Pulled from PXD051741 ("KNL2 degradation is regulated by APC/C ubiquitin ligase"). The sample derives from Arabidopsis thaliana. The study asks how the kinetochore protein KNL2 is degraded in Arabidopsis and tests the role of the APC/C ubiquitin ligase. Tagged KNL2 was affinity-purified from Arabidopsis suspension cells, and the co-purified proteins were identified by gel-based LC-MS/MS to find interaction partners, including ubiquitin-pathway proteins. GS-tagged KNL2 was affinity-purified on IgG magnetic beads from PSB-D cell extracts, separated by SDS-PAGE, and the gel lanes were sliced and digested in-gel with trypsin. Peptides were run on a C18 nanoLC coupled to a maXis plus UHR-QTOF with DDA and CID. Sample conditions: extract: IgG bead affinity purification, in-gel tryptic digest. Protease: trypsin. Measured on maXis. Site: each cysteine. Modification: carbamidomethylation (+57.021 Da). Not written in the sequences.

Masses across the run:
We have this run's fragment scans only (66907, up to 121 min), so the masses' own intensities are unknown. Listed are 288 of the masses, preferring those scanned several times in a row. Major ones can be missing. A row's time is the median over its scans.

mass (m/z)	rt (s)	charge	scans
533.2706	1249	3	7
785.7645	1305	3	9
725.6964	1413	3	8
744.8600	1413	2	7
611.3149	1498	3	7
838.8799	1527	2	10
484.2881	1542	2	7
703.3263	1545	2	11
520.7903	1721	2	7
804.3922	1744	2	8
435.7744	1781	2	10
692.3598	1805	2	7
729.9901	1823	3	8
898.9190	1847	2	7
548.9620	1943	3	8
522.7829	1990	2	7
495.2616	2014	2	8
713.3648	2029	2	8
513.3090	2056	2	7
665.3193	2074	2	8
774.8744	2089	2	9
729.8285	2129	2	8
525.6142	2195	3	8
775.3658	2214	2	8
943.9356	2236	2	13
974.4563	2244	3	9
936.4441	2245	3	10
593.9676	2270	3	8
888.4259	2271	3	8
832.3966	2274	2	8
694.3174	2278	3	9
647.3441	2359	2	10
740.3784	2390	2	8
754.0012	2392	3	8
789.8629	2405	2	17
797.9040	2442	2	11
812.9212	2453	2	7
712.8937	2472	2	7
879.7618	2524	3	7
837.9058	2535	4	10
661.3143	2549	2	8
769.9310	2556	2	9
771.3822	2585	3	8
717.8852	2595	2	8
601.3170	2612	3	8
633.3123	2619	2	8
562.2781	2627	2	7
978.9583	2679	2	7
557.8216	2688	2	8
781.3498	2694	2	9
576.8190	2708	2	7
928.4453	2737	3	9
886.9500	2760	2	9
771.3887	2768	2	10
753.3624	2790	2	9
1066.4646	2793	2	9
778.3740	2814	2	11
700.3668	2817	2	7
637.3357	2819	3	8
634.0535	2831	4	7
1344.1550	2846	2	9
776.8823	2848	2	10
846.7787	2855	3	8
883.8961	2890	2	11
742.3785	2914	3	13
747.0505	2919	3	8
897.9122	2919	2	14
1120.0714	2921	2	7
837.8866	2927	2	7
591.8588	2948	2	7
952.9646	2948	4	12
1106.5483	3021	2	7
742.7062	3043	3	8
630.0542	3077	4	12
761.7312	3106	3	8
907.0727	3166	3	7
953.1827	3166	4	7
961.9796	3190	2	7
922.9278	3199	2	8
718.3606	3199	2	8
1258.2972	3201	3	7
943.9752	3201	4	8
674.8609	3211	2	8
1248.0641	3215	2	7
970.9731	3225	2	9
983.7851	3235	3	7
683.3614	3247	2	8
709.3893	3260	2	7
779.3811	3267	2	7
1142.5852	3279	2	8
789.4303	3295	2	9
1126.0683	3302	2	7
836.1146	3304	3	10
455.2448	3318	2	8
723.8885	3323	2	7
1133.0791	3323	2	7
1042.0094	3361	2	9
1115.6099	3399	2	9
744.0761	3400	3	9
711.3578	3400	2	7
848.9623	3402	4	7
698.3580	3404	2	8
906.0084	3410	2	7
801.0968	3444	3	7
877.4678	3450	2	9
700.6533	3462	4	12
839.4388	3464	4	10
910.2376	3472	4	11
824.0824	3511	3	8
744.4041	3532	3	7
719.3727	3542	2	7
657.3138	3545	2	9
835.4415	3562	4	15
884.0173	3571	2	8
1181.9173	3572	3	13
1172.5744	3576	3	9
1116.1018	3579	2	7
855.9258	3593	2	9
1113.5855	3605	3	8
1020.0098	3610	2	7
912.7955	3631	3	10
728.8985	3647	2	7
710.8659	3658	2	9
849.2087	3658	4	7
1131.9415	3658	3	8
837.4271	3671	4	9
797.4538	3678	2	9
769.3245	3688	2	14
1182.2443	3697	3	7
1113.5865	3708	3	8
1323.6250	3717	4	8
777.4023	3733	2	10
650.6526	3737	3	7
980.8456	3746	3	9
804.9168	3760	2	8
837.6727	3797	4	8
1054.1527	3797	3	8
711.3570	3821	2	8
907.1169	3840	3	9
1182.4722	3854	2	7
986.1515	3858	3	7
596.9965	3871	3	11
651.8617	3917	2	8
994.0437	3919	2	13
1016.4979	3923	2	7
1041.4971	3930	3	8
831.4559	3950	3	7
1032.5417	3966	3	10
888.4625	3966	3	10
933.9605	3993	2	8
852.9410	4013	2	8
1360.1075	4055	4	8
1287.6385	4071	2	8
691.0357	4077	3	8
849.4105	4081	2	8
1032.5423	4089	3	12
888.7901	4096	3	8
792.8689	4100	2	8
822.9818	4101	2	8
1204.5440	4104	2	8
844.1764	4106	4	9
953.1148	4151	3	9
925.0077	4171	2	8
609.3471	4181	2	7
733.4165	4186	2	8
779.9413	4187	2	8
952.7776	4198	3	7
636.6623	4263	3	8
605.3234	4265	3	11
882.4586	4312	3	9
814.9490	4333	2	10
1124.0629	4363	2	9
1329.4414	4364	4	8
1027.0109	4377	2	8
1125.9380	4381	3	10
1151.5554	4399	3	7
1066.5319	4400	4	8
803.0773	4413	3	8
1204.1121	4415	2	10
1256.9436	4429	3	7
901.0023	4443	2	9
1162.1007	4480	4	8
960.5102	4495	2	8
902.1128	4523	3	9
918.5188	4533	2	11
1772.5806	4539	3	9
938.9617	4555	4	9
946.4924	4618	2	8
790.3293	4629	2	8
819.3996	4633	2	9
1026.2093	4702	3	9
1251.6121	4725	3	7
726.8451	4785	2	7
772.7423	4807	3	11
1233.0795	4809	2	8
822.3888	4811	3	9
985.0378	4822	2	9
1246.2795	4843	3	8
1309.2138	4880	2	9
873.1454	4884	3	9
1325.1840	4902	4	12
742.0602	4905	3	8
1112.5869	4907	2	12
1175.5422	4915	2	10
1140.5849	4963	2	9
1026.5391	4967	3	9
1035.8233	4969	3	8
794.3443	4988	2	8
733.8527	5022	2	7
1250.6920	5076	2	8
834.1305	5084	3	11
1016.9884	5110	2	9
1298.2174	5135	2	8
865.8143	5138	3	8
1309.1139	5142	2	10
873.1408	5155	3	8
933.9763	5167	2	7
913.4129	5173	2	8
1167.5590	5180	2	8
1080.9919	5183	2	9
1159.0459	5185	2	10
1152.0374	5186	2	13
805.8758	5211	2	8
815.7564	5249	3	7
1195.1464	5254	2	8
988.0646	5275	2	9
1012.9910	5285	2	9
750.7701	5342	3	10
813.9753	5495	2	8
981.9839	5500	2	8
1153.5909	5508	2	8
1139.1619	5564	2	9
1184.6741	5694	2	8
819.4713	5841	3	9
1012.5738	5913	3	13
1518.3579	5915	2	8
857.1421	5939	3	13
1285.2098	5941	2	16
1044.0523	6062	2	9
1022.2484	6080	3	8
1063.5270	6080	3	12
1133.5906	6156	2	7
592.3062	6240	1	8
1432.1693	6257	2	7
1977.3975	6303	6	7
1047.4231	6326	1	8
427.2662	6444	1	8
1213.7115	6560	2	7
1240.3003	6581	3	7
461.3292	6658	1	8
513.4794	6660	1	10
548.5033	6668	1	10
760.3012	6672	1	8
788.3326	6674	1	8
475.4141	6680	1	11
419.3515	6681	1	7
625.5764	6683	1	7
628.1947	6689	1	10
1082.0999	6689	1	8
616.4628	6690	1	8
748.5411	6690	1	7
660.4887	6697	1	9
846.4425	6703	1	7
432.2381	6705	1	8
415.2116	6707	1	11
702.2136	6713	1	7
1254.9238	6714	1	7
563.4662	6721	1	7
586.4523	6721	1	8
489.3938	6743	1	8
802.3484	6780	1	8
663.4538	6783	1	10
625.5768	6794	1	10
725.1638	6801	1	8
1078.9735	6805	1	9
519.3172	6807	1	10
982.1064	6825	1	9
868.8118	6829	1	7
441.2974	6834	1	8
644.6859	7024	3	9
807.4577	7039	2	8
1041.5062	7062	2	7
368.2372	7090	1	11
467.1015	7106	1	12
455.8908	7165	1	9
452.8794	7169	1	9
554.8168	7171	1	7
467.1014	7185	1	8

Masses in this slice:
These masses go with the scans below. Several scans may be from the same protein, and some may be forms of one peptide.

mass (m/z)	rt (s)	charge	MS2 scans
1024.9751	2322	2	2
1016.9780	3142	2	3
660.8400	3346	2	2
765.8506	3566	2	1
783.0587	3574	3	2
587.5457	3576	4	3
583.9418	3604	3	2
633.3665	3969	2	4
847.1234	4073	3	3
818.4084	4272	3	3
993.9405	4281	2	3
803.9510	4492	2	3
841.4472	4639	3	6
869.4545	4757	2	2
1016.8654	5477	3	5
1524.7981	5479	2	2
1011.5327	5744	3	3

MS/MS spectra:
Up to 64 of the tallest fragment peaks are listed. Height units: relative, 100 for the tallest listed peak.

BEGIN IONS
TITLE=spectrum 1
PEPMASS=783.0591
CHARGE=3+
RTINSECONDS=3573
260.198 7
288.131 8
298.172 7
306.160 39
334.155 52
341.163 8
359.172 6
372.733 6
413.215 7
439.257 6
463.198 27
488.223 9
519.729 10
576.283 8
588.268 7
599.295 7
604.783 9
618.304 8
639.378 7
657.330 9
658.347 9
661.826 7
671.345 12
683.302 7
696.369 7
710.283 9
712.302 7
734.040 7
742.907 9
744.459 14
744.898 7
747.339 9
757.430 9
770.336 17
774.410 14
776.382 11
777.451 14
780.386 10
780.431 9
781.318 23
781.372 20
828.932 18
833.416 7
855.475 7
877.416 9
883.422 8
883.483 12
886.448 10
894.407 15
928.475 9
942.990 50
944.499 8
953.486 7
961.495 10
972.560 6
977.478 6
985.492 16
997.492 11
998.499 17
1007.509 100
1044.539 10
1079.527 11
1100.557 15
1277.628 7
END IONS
Fragment matches:
260.198 → y2
306.160 → a2
334.155 → b2
372.733 → y6(2+)
463.198 → b3
576.283 → b4
734.040 → y18(3+)
742.907 → y12(2+)
744.459 → y6
828.932 → y14(2+)
886.448 → y15(2+)
942.990 → y16(2+)
972.560 → y8
998.499 → y17-H2O(2+)
1007.509 → y17(2+)
1100.557 → y18(2+)
Best match: FWELDGDHDFLIDKENLIK
Match probability: 99%
From: Serine/threonine protein phosphatase 2A regulatory subunit B''alpha (B''ALPHA, Q9XGR4)

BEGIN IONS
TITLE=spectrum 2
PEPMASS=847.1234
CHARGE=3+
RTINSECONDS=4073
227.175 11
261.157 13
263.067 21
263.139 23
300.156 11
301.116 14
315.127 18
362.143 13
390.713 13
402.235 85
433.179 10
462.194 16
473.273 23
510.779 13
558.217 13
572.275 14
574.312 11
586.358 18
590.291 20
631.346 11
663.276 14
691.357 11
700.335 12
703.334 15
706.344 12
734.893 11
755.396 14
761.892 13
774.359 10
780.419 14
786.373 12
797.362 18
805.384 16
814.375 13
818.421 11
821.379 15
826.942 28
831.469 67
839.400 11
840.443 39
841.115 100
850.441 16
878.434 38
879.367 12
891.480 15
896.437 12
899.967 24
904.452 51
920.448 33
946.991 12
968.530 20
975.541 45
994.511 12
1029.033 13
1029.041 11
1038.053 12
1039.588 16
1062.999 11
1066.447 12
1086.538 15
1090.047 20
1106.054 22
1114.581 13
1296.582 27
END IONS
Fragment matches:
300.156 → int. GLE
315.127 → b3
462.194 → b4
572.275 → b5-H2O
590.291 → b5
831.469 → y7
841.115 → prec-H2O(3+)
968.530 → y8
975.541 → y17(2+)
1039.588 → y18(2+)
Best match: QADFKPVLDELLTTHPGLEFLR
Match probability: 60%
From: Serine/threonine protein phosphatase 2A regulatory subunit B''alpha (B''ALPHA, Q9XGR4), if the peptide is right

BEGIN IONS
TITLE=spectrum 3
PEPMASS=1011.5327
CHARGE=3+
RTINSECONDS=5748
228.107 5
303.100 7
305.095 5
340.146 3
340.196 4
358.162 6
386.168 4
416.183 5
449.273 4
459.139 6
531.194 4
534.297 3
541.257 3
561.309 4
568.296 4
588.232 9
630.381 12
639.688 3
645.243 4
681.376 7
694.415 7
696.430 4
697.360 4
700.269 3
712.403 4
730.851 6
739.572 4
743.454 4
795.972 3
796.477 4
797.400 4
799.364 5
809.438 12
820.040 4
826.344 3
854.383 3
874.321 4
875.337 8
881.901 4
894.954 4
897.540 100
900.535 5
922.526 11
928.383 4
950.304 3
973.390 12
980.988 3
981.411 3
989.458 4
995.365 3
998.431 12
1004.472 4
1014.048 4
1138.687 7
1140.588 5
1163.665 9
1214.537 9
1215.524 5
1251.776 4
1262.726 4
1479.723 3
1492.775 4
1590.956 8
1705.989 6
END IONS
Fragment matches:
303.100 → b2
358.162 → int. EID
386.168 → int. GNDV
416.183 → b3
449.273 → y9(2+)
588.232 → b5
630.381 → y6
645.243 → b6
694.415 → int. PELLQL
743.454 → y7
795.972 → y15(2+)
796.477 → y15(2+) iso1
874.321 → b8
897.540 → y9
973.390 → b9
1138.687 → y11
1214.537 → b11
1251.776 → y12
1590.956 → y15
1705.989 → y16
Best match: (ac)-MEIDGGNDVQILDPELLQLPGLSPVSLK
Match probability: 99%
From: Serine/threonine protein phosphatase 2A regulatory subunit B''alpha (B''ALPHA, Q9XGR4)

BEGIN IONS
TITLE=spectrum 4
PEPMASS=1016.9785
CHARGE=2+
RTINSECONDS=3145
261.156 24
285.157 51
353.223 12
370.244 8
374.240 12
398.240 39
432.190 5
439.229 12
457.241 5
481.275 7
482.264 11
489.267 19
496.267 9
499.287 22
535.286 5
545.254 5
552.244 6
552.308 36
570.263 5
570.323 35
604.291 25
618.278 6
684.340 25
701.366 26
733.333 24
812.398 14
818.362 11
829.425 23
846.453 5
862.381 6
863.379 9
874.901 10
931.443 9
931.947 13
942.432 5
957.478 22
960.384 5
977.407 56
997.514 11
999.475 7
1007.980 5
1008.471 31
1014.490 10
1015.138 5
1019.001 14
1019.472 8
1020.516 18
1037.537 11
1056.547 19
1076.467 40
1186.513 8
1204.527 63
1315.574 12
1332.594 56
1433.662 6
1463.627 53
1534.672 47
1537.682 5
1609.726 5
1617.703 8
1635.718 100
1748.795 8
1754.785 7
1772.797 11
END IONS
Fragment matches:
261.156 → y2
285.157 → b3
370.244 → a4
374.240 → y3
398.240 → b4
432.190 → int. TAMQ
481.275 → b5-H2O
482.264 → b5-NH3
489.267 → y4
499.287 → b5
552.308 → b6-H2O
570.323 → b6
604.291 → y5
684.340 → b7-NH3
701.366 → b7
733.333 → y6
812.398 → b8-NH3
818.362 → y14(2+)
829.425 → b8
862.381 → y7
874.901 → y15(2+)
931.443 → y16(2+)
931.947 → y16(2+) iso1
957.478 → b9
960.384 → y8-NH3
977.407 → y8
1007.980 → prec-H2O(2+)
1008.471 → prec-NH3(2+)
1056.547 → b10
1076.467 → y9
1186.513 → y10-H2O
1204.527 → y10
1315.574 → y11-NH3
1332.594 → y11
1463.627 → y12
1534.672 → y13
1617.703 → y14-H2O
1635.718 → y14
1748.795 → y15
1754.785 → b16-H2O
1772.797 → b16
Best match: GNLITAMQQVDEEDDINK
Match probability: 99%
From: Serine/threonine protein phosphatase 2A regulatory subunit B''alpha (B''ALPHA, Q9XGR4)

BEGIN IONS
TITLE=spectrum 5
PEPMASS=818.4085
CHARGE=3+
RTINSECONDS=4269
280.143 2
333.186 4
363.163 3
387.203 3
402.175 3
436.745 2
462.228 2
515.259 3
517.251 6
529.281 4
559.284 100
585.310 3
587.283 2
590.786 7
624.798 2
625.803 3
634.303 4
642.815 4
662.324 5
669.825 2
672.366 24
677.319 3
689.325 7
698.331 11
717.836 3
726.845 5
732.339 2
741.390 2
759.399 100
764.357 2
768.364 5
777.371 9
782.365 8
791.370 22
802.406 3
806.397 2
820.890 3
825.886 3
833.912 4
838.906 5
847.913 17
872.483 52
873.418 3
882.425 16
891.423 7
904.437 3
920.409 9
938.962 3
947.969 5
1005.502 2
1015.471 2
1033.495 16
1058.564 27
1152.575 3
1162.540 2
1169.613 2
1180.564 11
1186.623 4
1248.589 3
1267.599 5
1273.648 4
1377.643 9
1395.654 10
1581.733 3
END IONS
Fragment matches:
280.143 → y5(2+)
333.186 → y3
363.163 → int. FSQ
387.203 → int. WLS
402.175 → int. SQW
436.745 → y8(2+)
462.228 → y4
515.259 → int. SQWL
517.251 → b9(2+)
559.284 → y5
590.786 → b10(2+)
634.303 → b11(2+)
662.324 → b6
672.366 → y6
689.325 → b12-H2O(2+)
698.331 → b12(2+)
741.390 → y7-H2O
759.399 → y7
782.365 → b13-H2O(2+)
791.370 → b7
838.906 → b14-H2O(2+)
847.913 → b14(2+)
872.483 → y8
882.425 → b15-H2O(2+)
891.423 → b15(2+)
920.409 → b8
938.962 → b16-H2O(2+)
947.969 → b16(2+)
1005.502 → a9
1033.495 → b9
1058.564 → y9
1152.575 → a10
1180.564 → b10
1186.623 → y10
1267.599 → b11
1273.648 → y11
1377.643 → b12-H2O
1395.654 → b12
1581.733 → b13
Best match: ENPHIAEELFSQWLSLPETGR
Match probability: 99%
From: Serine/threonine protein phosphatase 2A regulatory subunit B''alpha (B''ALPHA, Q9XGR4)

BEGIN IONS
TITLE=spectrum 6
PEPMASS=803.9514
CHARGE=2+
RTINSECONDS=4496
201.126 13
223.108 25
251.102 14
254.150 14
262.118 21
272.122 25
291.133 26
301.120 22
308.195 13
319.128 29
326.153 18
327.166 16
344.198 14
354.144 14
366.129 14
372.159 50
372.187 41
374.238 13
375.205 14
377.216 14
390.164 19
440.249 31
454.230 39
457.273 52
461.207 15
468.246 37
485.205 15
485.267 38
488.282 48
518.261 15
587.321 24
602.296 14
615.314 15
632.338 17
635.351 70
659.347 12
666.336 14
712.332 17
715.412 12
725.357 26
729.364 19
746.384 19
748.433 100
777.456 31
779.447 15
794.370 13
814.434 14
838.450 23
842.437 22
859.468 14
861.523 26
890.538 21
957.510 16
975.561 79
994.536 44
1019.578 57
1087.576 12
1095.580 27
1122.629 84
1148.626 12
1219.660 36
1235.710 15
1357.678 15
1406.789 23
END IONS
Fragment matches:
201.126 → b2
262.118 → int. FN
372.187 → b4
374.238 → y3
375.205 → int. NIF
457.273 → a5
468.246 → b5-NH3
485.267 → b5
488.282 → y4
615.314 → b6-NH3
632.338 → b6
635.351 → y5
729.364 → b7-NH3
746.384 → b7
748.433 → y6
842.437 → b8-NH3
859.468 → b8
861.523 → y7
975.561 → y8
1122.629 → y9
1235.710 → y10
1406.789 → y12
Best match: LSGNIFNILFNLNK
Match probability: 99%
From: Serine/threonine protein phosphatase 2A regulatory subunit B''alpha (B''ALPHA, Q9XGR4)

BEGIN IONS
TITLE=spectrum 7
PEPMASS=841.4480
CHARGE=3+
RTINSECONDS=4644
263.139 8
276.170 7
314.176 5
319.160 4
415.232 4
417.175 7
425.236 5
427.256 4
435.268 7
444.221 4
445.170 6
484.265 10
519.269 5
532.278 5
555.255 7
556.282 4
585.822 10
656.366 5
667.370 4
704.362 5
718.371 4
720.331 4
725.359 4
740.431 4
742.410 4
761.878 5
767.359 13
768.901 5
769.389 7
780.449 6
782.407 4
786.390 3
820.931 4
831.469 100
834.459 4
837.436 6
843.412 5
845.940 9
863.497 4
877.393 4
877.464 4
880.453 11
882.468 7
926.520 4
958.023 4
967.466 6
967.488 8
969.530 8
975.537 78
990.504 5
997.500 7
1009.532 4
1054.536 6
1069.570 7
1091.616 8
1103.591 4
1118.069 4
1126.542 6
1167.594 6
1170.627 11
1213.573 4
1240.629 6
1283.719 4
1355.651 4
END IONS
Fragment matches:
276.170 → int. FK
417.175 → a4
425.236 → int. PVLD
435.268 → y3
445.170 → b4
555.255 → b5-H2O
585.822 → y10(2+)
667.370 → int. PVLDEL
718.371 → b13-H2O(2+)
742.410 → y19(3+)
768.901 → b14-H2O(2+)
769.389 → b7
820.931 → y14(2+)
831.469 → y7
837.436 → b15-H2O(2+)
877.464 → y15(2+)
882.468 → b8
975.537 → y17(2+)
997.500 → b9
1069.570 → y9
1118.069 → b20(2+)
1126.542 → b10
1170.627 → y10
1283.719 → y11
Best match: (pyro)-QADFKPVLDELLTTHPGLEFLR
Match probability: 99%
From: Serine/threonine protein phosphatase 2A regulatory subunit B''alpha (B''ALPHA, Q9XGR4)

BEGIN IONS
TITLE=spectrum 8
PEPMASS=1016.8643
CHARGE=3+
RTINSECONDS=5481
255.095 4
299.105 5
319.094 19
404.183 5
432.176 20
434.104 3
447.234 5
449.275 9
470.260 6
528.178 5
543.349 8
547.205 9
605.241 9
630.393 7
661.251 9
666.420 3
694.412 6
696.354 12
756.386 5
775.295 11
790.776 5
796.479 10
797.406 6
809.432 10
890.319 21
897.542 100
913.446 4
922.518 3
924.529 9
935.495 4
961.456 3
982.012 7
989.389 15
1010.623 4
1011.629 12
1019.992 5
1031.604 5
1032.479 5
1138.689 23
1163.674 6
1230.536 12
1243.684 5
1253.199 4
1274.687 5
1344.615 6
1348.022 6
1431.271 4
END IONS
Against scan 3, this peptide measures about 15.99 Da heavier. Shared peaks include scan 3's y6, y9, y9(2+) and y11. Shifted by that mass: scan 3's b2 to 319.094, b3 to 432.176, b6 to 661.251, b8 to 890.319, b9 to 989.389.
Fragment matches:
319.094 → b2
404.183 → a3
432.176 → b3
449.275 → y9(2+)
470.260 → int. QILD
543.349 → y5
547.205 → b4
630.393 → y6
661.251 → b6
694.412 → int. PELLQL
775.295 → b7
890.319 → b8
897.542 → y9
989.389 → b9
1010.623 → y10
1138.689 → y11
1230.536 → b11
Best match: (ac)-M(ox)EIDGGNDVQILDPELLQLPGLSPVSLK
Match probability: 90%
From: Serine/threonine protein phosphatase 2A regulatory subunit B''alpha (B''ALPHA, Q9XGR4)

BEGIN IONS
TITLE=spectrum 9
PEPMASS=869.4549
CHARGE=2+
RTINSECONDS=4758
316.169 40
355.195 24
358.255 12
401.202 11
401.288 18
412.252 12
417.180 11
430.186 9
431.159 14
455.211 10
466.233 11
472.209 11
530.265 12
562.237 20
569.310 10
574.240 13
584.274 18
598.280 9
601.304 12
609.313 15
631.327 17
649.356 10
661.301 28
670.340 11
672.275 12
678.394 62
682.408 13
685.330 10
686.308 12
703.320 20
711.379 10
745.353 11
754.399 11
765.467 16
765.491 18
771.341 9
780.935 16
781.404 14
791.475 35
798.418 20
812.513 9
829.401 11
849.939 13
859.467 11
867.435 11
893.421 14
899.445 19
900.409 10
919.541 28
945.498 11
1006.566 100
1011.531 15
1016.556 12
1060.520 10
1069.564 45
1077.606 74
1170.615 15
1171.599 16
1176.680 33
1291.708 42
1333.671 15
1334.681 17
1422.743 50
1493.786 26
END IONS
Fragment matches:
316.169 → b3
401.288 → y3
417.180 → int. AMDV
562.237 → b5
661.301 → b6
678.394 → y5
791.475 → y6
919.541 → y7
1006.566 → y8
1060.520 → b10
1077.606 → y9
1176.680 → y10
1291.708 → y11
1422.743 → y12
1493.786 → y13
Best match: MLAMDVASQIYNILR
Match probability: 99%
From: Serine/threonine protein phosphatase 2A regulatory subunit B''alpha (B''ALPHA, Q9XGR4)

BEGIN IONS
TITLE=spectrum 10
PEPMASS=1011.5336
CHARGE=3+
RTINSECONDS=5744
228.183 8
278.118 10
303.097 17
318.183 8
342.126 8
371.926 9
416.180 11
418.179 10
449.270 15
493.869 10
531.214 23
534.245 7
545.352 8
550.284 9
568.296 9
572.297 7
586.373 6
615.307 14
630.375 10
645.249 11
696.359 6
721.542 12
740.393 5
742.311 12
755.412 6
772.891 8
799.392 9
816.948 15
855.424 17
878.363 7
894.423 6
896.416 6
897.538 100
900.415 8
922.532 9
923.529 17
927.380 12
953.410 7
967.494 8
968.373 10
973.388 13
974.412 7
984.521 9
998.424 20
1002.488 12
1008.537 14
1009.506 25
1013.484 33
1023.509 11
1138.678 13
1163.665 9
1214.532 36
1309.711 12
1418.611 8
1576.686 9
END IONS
The same precursor as scan 3 and at about the same time. The peaks in common include scan 3's b3, b6, b9, b11, y6, y9, y9(2+) and y11.
Fragment matches:
303.097 → b2
342.126 → int. DPE
416.180 → b3
449.270 → y9(2+)
531.214 → b4
630.375 → y6
645.249 → b6
897.538 → y9
973.388 → b9
1138.678 → y11
1214.532 → b11
Best match: (ac)-MEIDGGNDVQILDPELLQLPGLSPVSLK
Match probability: 90%
From: Serine/threonine protein phosphatase 2A regulatory subunit B''alpha (B''ALPHA, Q9XGR4)

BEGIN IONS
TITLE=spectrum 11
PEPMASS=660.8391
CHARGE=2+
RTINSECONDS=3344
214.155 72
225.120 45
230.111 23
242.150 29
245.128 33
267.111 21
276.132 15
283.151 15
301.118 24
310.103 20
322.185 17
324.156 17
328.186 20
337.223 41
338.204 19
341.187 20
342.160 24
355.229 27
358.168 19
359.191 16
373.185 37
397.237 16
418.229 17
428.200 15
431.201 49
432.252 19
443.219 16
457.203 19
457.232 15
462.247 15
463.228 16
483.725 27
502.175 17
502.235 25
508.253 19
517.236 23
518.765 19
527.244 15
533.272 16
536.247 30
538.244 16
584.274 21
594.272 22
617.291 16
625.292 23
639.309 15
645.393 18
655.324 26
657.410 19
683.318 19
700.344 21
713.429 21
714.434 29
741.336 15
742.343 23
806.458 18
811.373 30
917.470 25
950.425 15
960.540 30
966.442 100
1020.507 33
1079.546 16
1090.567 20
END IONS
Fragment matches:
214.155 → a2
225.120 → b2-NH3
242.150 → b2
267.111 → y2-NH3
337.223 → b3-H2O
338.204 → b3-NH3
355.229 → b3
373.185 → int. PQF
431.201 → y3
483.725 → y7(2+)
536.247 → int. PQFY
594.272 → y4
683.318 → int. PQFYF
741.336 → y5
811.373 → int. PQFYFQ
966.442 → y7
1020.507 → b8-NH3
1079.546 → y8
Best match: QLIPQFYFQH
Match probability: 98%
From: Serine/threonine protein phosphatase 2A regulatory subunit B''alpha (B''ALPHA, Q9XGR4)

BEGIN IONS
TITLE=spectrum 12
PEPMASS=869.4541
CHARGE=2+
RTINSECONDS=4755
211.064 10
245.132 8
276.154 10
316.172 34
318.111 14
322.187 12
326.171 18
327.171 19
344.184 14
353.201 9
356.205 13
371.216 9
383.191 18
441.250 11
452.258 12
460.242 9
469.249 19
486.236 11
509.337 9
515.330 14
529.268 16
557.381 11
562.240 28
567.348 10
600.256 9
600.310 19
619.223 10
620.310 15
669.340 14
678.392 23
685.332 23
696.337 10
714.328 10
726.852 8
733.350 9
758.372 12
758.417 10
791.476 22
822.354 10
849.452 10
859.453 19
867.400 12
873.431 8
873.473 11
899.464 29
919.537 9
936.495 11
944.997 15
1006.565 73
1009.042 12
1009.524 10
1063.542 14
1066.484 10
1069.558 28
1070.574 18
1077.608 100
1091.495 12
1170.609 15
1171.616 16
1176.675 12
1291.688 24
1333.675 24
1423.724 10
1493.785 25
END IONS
The same precursor as scan 9 and at about the same time. Recurring here: scan 9's y5, y6, y7, y8, y9, y10, y11 and y13.
Fragment matches:
245.132 → b2
316.172 → b3
318.111 → int. AMD
515.330 → y4
562.240 → b5
678.392 → y5
714.328 → b7-H2O
791.476 → y6
919.537 → y7
1006.565 → y8
1077.608 → y9
1176.675 → y10
1291.688 → y11
1493.785 → y13
Best match: MLAMDVASQIYNILR
Match probability: 99%
From: Serine/threonine protein phosphatase 2A regulatory subunit B''alpha (B''ALPHA, Q9XGR4)

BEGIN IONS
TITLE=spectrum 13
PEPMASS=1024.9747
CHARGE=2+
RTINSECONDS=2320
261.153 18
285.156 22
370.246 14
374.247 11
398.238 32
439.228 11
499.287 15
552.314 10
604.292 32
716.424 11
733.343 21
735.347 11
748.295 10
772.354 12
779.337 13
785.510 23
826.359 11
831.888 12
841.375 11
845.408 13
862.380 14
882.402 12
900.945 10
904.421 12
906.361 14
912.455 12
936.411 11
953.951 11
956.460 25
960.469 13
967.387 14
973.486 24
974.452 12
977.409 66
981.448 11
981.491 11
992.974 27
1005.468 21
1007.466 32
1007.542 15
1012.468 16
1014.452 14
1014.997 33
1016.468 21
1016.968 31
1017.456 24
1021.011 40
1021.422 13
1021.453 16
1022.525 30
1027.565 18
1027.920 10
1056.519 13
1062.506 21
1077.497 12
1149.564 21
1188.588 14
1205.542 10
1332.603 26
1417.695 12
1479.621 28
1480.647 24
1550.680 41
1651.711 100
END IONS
Against scan 4, this peptide measures about 15.99 Da heavier. Recurring here: that scan's b5, y2, y3, y5, y6, y7, y8 and y11. Shifted by that mass: that scan's b8 to 845.408, b9 to 973.486, y12 to 1479.621, y13 to 1550.680, y14 to 1651.711.
Fragment matches:
261.153 → y2
285.156 → b3
370.246 → a4
374.247 → y3
398.238 → b4
499.287 → b5
552.314 → b6-H2O
604.292 → y5
733.343 → y6
826.359 → y14(2+)
845.408 → b8
862.380 → y7
956.460 → b9-NH3
973.486 → b9
977.409 → y8
992.974 → prec-CH4SO(2+)
1016.468 → prec-NH3(2+)
1016.968 → prec-NH3(2+) iso1
1332.603 → y11
1479.621 → y12
1550.680 → y13
1651.711 → y14
Best match: GNLITAM(ox)QQVDEEDDINK
Match probability: 99%
From: Serine/threonine protein phosphatase 2A regulatory subunit B''alpha (B''ALPHA, Q9XGR4)

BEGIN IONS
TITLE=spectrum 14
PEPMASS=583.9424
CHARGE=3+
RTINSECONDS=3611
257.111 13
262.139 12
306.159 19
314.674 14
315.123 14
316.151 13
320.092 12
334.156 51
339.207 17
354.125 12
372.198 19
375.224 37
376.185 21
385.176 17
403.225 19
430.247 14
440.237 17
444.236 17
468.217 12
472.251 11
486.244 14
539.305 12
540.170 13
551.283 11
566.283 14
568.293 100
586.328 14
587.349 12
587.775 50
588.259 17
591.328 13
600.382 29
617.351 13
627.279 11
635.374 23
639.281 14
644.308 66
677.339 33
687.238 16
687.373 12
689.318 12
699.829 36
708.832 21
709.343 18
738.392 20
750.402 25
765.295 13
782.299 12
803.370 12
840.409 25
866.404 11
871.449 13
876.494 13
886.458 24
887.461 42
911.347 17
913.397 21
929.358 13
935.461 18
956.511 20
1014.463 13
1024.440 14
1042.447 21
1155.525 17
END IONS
Compared with scan 1, this peptide measures about 597.35 Da lighter. Shared peaks include that scan's b2. Moved by the same mass, divided by the ion's charge: that scan's y12(2+) to 444.236 (y7(2+) here), y15(2+) to 587.775 (y10(2+) here), y16(2+) to 644.308 (y11(2+) here), y17(2+) to 708.832 (y12(2+) here).
Fragment matches:
262.139 → y2
306.159 → a2
316.151 → b2-H2O
334.156 → b2
375.224 → y3
376.185 → int. DFL
444.236 → y7(2+)
587.775 → y10(2+)
635.374 → y5
644.308 → y11(2+)
699.829 → y12-H2O(2+)
708.832 → y12(2+)
750.402 → y6
887.461 → y7
Best match: FWELDGDHDFLIDK
Match probability: 99%
From: Serine/threonine protein phosphatase 2A regulatory subunit B''alpha (B''ALPHA, Q9XGR4)

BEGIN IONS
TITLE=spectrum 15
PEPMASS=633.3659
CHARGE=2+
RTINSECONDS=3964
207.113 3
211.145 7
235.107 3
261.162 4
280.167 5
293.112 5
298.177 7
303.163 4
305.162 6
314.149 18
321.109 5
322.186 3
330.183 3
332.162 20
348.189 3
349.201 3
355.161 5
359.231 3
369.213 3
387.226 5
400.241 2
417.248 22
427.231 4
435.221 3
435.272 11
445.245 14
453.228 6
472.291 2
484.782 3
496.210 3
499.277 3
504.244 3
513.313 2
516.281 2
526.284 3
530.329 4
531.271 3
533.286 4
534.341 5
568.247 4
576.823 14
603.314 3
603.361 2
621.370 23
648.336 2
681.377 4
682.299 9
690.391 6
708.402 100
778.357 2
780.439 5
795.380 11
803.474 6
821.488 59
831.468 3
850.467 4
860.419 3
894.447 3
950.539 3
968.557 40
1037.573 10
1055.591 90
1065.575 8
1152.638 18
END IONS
Fragment matches:
207.113 → int. SF-CO
211.145 → b2
235.107 → int. SF
261.162 → int. FL
280.167 → b3-H2O
298.177 → b3
305.162 → y2-NH3
314.149 → int. PSF-H2O
322.186 → y2
330.183 → int. SFL-H2O
332.162 → int. PSF
348.189 → int. SFL
387.226 → int. LSSV
417.248 → a4
427.231 → b4-H2O
435.221 → int. SFLS
435.272 → y3
445.245 → b4
484.782 → y8(2+)
534.341 → y4
576.823 → y10(2+)
603.361 → y5-H2O
621.370 → y5
690.391 → y6-H2O
708.402 → y6
803.474 → y7-H2O
821.488 → y7
831.468 → b8
950.539 → y8-H2O
968.557 → y8
1037.573 → y9-H2O
1055.591 → y9
1152.638 → y10
Best match: LPSFLSSVLFR
Match probability: 99%
From: Serine/threonine protein phosphatase 2A regulatory subunit B''alpha (B''ALPHA, Q9XGR4)

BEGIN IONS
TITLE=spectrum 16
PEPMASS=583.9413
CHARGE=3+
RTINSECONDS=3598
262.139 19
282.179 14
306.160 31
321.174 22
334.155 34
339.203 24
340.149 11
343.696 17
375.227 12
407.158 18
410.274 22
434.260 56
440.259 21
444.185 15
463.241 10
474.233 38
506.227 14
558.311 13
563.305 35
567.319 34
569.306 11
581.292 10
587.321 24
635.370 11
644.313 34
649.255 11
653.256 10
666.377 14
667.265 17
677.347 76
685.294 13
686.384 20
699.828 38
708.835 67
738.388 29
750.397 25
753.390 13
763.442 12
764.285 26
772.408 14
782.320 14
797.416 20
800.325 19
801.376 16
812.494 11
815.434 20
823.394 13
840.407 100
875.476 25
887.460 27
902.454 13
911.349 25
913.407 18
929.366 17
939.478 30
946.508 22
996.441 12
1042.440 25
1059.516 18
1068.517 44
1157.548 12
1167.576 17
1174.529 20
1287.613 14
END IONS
The same precursor as scan 14 and at about the same time. Shared peaks include scan 14's b2, y2, y3, y5, y6, y7, y11(2+) and y12(2+).
Fragment matches:
262.139 → y2
306.160 → a2
334.155 → b2
375.227 → y3
635.370 → y5
644.313 → y11(2+)
699.828 → y12-H2O(2+)
708.835 → y12(2+)
750.397 → y6
887.460 → y7
1059.516 → y9
1174.529 → y10
1287.613 → y11
Best match: FWELDGDHDFLIDK
Match probability: 99%
From: Serine/threonine protein phosphatase 2A regulatory subunit B''alpha (B''ALPHA, Q9XGR4)

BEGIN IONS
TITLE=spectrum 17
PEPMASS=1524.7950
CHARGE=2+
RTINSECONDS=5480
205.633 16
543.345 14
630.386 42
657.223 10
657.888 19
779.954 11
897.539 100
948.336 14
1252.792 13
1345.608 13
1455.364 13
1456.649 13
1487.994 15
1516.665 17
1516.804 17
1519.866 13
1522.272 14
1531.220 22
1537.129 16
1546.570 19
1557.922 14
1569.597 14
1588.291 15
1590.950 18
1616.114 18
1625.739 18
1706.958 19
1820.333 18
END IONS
The same neutral mass as scan 8, at another charge and at about the same time. The peaks in common include that scan's y5, y6 and y9.
Fragment matches:
543.345 → y5
630.386 → y6
897.539 → y9
1590.950 → y15
Best match: (ac)-M(ox)EIDGGNDVQILDPELLQLPGLSPVSLK
Match probability: 60%
From: Serine/threonine protein phosphatase 2A regulatory subunit B''alpha (B''ALPHA, Q9XGR4), if the peptide is right

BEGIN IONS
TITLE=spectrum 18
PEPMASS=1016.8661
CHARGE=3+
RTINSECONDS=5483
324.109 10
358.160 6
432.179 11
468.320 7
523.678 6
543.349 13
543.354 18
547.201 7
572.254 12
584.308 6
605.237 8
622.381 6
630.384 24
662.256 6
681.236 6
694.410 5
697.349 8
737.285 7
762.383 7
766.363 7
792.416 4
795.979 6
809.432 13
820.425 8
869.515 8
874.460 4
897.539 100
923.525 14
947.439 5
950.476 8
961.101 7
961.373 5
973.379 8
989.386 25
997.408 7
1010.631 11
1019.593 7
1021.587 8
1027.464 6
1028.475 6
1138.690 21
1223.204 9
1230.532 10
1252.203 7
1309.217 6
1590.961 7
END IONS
Same precursor as scan 8 and at about the same time. Shared peaks include scan 8's b4, b9, b11, y5, y6, y9, y10 and y11.
Fragment matches:
358.160 → int. EID
432.179 → b3
468.320 → int. LLQL
543.349 → y5
547.201 → b4
630.384 → y6
694.410 → int. PELLQL
795.979 → y15(2+)
897.539 → y9
989.386 → b9
1010.631 → y10
1021.587 → y19-H2O(2+)
1138.690 → y11
1223.204 → y23(2+)
1230.532 → b11
1309.217 → y25(2+)
1590.961 → y15
Best match: (ac)-M(ox)EIDGGNDVQILDPELLQLPGLSPVSLK
Match probability: 90%
From: Serine/threonine protein phosphatase 2A regulatory subunit B''alpha (B''ALPHA, Q9XGR4)

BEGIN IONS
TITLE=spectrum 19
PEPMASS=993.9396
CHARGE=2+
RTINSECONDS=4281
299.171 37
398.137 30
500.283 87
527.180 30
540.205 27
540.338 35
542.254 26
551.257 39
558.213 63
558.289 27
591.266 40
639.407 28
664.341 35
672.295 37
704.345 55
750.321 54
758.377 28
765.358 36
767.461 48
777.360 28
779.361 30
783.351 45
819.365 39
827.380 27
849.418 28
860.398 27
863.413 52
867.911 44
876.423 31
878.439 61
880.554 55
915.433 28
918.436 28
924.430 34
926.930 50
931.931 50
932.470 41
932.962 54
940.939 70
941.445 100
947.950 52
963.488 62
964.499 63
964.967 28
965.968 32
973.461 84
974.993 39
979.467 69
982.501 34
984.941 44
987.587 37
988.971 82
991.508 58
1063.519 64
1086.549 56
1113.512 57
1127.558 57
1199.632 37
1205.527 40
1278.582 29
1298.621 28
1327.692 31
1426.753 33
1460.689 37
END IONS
Fragment matches:
398.137 → b3
527.180 → b4
591.266 → y5
704.345 → y6
964.499 → y8
1127.558 → y9
1460.689 → y12
Best match: M(ox)SYEDFAYFILAEEDK
Match probability: 90%
From: Serine/threonine protein phosphatase 2A regulatory subunit B''alpha (B''ALPHA, Q9XGR4)

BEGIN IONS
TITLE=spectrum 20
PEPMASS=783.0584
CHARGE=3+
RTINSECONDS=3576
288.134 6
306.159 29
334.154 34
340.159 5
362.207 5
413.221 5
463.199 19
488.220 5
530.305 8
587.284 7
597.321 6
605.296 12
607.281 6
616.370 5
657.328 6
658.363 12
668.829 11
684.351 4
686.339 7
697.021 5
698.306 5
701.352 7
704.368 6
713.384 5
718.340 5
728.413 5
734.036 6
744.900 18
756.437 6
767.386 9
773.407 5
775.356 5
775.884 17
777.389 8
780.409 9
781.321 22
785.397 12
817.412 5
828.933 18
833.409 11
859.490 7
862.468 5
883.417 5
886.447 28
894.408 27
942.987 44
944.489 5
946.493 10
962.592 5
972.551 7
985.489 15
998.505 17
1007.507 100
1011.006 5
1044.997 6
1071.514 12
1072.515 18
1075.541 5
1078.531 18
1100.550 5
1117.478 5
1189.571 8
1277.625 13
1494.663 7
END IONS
Same precursor as scan 1 and at about the same time. The peaks in common include that scan's b2, b3, y14(2+), y15(2+), y16(2+), y17(2+), y18(2+) and y18(3+).
Fragment matches:
306.159 → a2
334.154 → b2
463.199 → b3
616.370 → y5
734.036 → y18(3+)
777.389 → prec-NH3(3+)
828.933 → y14(2+)
859.490 → y7
886.447 → y15(2+)
942.987 → y16(2+)
998.505 → y17-H2O(2+)
1007.507 → y17(2+)
1100.550 → y18(2+)
Best match: FWELDGDHDFLIDKENLIK
Match probability: 90%
From: Serine/threonine protein phosphatase 2A regulatory subunit B''alpha (B''ALPHA, Q9XGR4)

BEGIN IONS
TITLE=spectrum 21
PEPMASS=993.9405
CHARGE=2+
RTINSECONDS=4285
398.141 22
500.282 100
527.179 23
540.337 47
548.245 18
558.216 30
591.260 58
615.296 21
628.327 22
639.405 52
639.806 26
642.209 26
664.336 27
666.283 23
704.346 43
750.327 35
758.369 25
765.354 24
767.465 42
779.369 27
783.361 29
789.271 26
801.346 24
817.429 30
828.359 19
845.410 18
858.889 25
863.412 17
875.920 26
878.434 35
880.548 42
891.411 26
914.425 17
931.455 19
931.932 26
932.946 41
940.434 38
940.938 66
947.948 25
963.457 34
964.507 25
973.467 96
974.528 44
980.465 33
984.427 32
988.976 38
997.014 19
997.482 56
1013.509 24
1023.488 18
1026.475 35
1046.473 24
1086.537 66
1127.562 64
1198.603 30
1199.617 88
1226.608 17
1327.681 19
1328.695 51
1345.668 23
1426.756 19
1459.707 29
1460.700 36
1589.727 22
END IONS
The same precursor as scan 19 and at about the same time. The peaks in common include scan 19's b3, b4, y5, y6, y8, y9 and y12.
Fragment matches:
398.141 → b3
527.179 → b4
591.260 → y5
642.209 → b5
664.336 → y11-H2O(2+)
704.346 → y6
789.271 → b6
817.429 → y7
964.507 → y8
1127.562 → y9
1198.603 → y10
1327.681 → y11-H2O
1345.668 → y11
1460.700 → y12
1589.727 → y13
Best match: M(ox)SYEDFAYFILAEEDK
Match probability: 99%
From: Serine/threonine protein phosphatase 2A regulatory subunit B''alpha (B''ALPHA, Q9XGR4)

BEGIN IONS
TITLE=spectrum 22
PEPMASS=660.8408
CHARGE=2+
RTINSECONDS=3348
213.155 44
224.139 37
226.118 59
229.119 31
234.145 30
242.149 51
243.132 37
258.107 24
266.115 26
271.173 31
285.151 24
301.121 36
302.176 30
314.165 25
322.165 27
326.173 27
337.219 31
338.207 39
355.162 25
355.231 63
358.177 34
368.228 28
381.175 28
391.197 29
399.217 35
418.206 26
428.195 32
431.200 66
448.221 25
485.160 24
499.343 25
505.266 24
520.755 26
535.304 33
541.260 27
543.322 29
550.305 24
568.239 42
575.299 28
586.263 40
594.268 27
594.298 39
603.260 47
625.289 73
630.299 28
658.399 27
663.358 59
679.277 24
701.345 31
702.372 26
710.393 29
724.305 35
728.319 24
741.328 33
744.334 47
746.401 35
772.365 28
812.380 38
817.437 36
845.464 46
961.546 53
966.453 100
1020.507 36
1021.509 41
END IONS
Same precursor as scan 11 and at about the same time. Shared peaks include that scan's b2, b3, y3, y4, y5 and y7.
Fragment matches:
224.139 → b2-H2O
242.149 → b2
337.219 → b3-H2O
338.207 → b3-NH3
355.231 → b3
431.200 → y3
586.263 → int. QFYF
594.268 → y4
710.393 → b6-NH3
724.305 → y5-NH3
741.328 → y5
966.453 → y7
1020.507 → b8-NH3
1021.509 → b8-NH3 iso1
Best match: QLIPQFYFQH
Match probability: 99%
From: Serine/threonine protein phosphatase 2A regulatory subunit B''alpha (B''ALPHA, Q9XGR4)

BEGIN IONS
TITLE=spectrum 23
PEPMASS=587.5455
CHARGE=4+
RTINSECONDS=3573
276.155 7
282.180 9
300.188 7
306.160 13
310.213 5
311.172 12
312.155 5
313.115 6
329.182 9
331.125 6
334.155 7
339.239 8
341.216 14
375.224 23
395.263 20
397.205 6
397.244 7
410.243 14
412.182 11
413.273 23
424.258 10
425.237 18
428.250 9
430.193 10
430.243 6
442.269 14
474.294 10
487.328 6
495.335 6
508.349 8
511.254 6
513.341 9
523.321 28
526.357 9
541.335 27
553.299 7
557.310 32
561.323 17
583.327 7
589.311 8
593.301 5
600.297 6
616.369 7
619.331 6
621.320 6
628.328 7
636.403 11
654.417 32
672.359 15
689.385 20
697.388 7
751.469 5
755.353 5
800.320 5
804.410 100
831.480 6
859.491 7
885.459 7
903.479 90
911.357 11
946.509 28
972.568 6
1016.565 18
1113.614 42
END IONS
Same neutral mass as scan 20, in a different charge state and at about the same time. Recurring here: scan 20's b2, y5 and y7.
Fragment matches:
306.160 → a2
334.155 → b2
430.243 → y7(2+)
487.328 → y4
616.369 → y5
859.491 → y7
972.568 → y8
Best match: FWELDGDHDFLIDKENLIK
Match probability: 90%
From: Serine/threonine protein phosphatase 2A regulatory subunit B''alpha (B''ALPHA, Q9XGR4)

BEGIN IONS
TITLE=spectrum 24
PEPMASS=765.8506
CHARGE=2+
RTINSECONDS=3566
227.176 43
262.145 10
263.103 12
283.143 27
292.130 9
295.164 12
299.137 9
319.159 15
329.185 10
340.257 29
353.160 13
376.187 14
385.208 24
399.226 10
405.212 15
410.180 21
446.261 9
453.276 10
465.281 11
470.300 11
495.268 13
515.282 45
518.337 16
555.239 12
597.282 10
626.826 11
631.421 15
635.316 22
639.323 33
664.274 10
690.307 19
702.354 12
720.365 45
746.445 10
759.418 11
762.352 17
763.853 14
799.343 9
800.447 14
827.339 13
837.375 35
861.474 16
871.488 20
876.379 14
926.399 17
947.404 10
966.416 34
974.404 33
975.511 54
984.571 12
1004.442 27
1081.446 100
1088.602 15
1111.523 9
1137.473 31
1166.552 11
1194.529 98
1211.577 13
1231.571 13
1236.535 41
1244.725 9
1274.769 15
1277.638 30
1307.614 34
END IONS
Fragment matches:
283.143 → a2
295.164 → y2
799.343 → a6
827.339 → b6
974.404 → b7
1137.473 → b8
1236.535 → b9
Best match: YFSYEHFYVIY
Match probability: 55%
From: Serine/threonine protein phosphatase 2A regulatory subunit B''alpha (B''ALPHA, Q9XGR4) (or a close relative), if the peptide is right

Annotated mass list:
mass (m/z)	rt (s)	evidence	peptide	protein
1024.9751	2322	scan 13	GNLITAM(ox)QQVDEEDDINK	B''ALPHA
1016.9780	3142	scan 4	GNLITAMQQVDEEDDINK	B''ALPHA
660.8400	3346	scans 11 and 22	QLIPQFYFQH	B''ALPHA
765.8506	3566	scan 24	YFSYEHFYVIY (uncertain)	B''ALPHA (or a close relative), if the peptide is right
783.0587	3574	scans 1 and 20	FWELDGDHDFLIDKENLIK	B''ALPHA
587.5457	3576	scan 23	FWELDGDHDFLIDKENLIK	B''ALPHA
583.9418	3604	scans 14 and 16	FWELDGDHDFLIDK	B''ALPHA
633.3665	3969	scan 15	LPSFLSSVLFR	B''ALPHA
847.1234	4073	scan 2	QADFKPVLDELLTTHPGLEFLR (uncertain)	B''ALPHA, if the peptide is right
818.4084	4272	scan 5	ENPHIAEELFSQWLSLPETGR	B''ALPHA
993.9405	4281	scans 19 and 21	M(ox)SYEDFAYFILAEEDK	B''ALPHA
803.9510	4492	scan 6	LSGNIFNILFNLNK	B''ALPHA
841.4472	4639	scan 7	(pyro)-QADFKPVLDELLTTHPGLEFLR	B''ALPHA
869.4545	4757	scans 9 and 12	MLAMDVASQIYNILR	B''ALPHA
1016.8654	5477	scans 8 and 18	(ac)-M(ox)EIDGGNDVQILDPELLQLPGLSPVSLK	B''ALPHA
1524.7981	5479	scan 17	(ac)-M(ox)EIDGGNDVQILDPELLQLPGLSPVSLK (uncertain)	B''ALPHA, if the peptide is right
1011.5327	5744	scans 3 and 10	(ac)-MEIDGGNDVQILDPELLQLPGLSPVSLK	B''ALPHA

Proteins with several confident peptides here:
- Scans 1, 3, 4, 5, 6, 7, 8, 9, 10, 11, 12, 13, 14, 15, 16, 18, 19, 20, 21, 22 and 23: 11 peptides of Serine/threonine protein phosphatase 2A regulatory subunit B''alpha (B''ALPHA, Q9XGR4). These scans cover residues 1-49, 126-135, 177-187, 211-225, 234-255, 292-309, 326-344, 374-389 and 465-478 of its 538 residues. Scans 2, 17 and 24 may belong here too.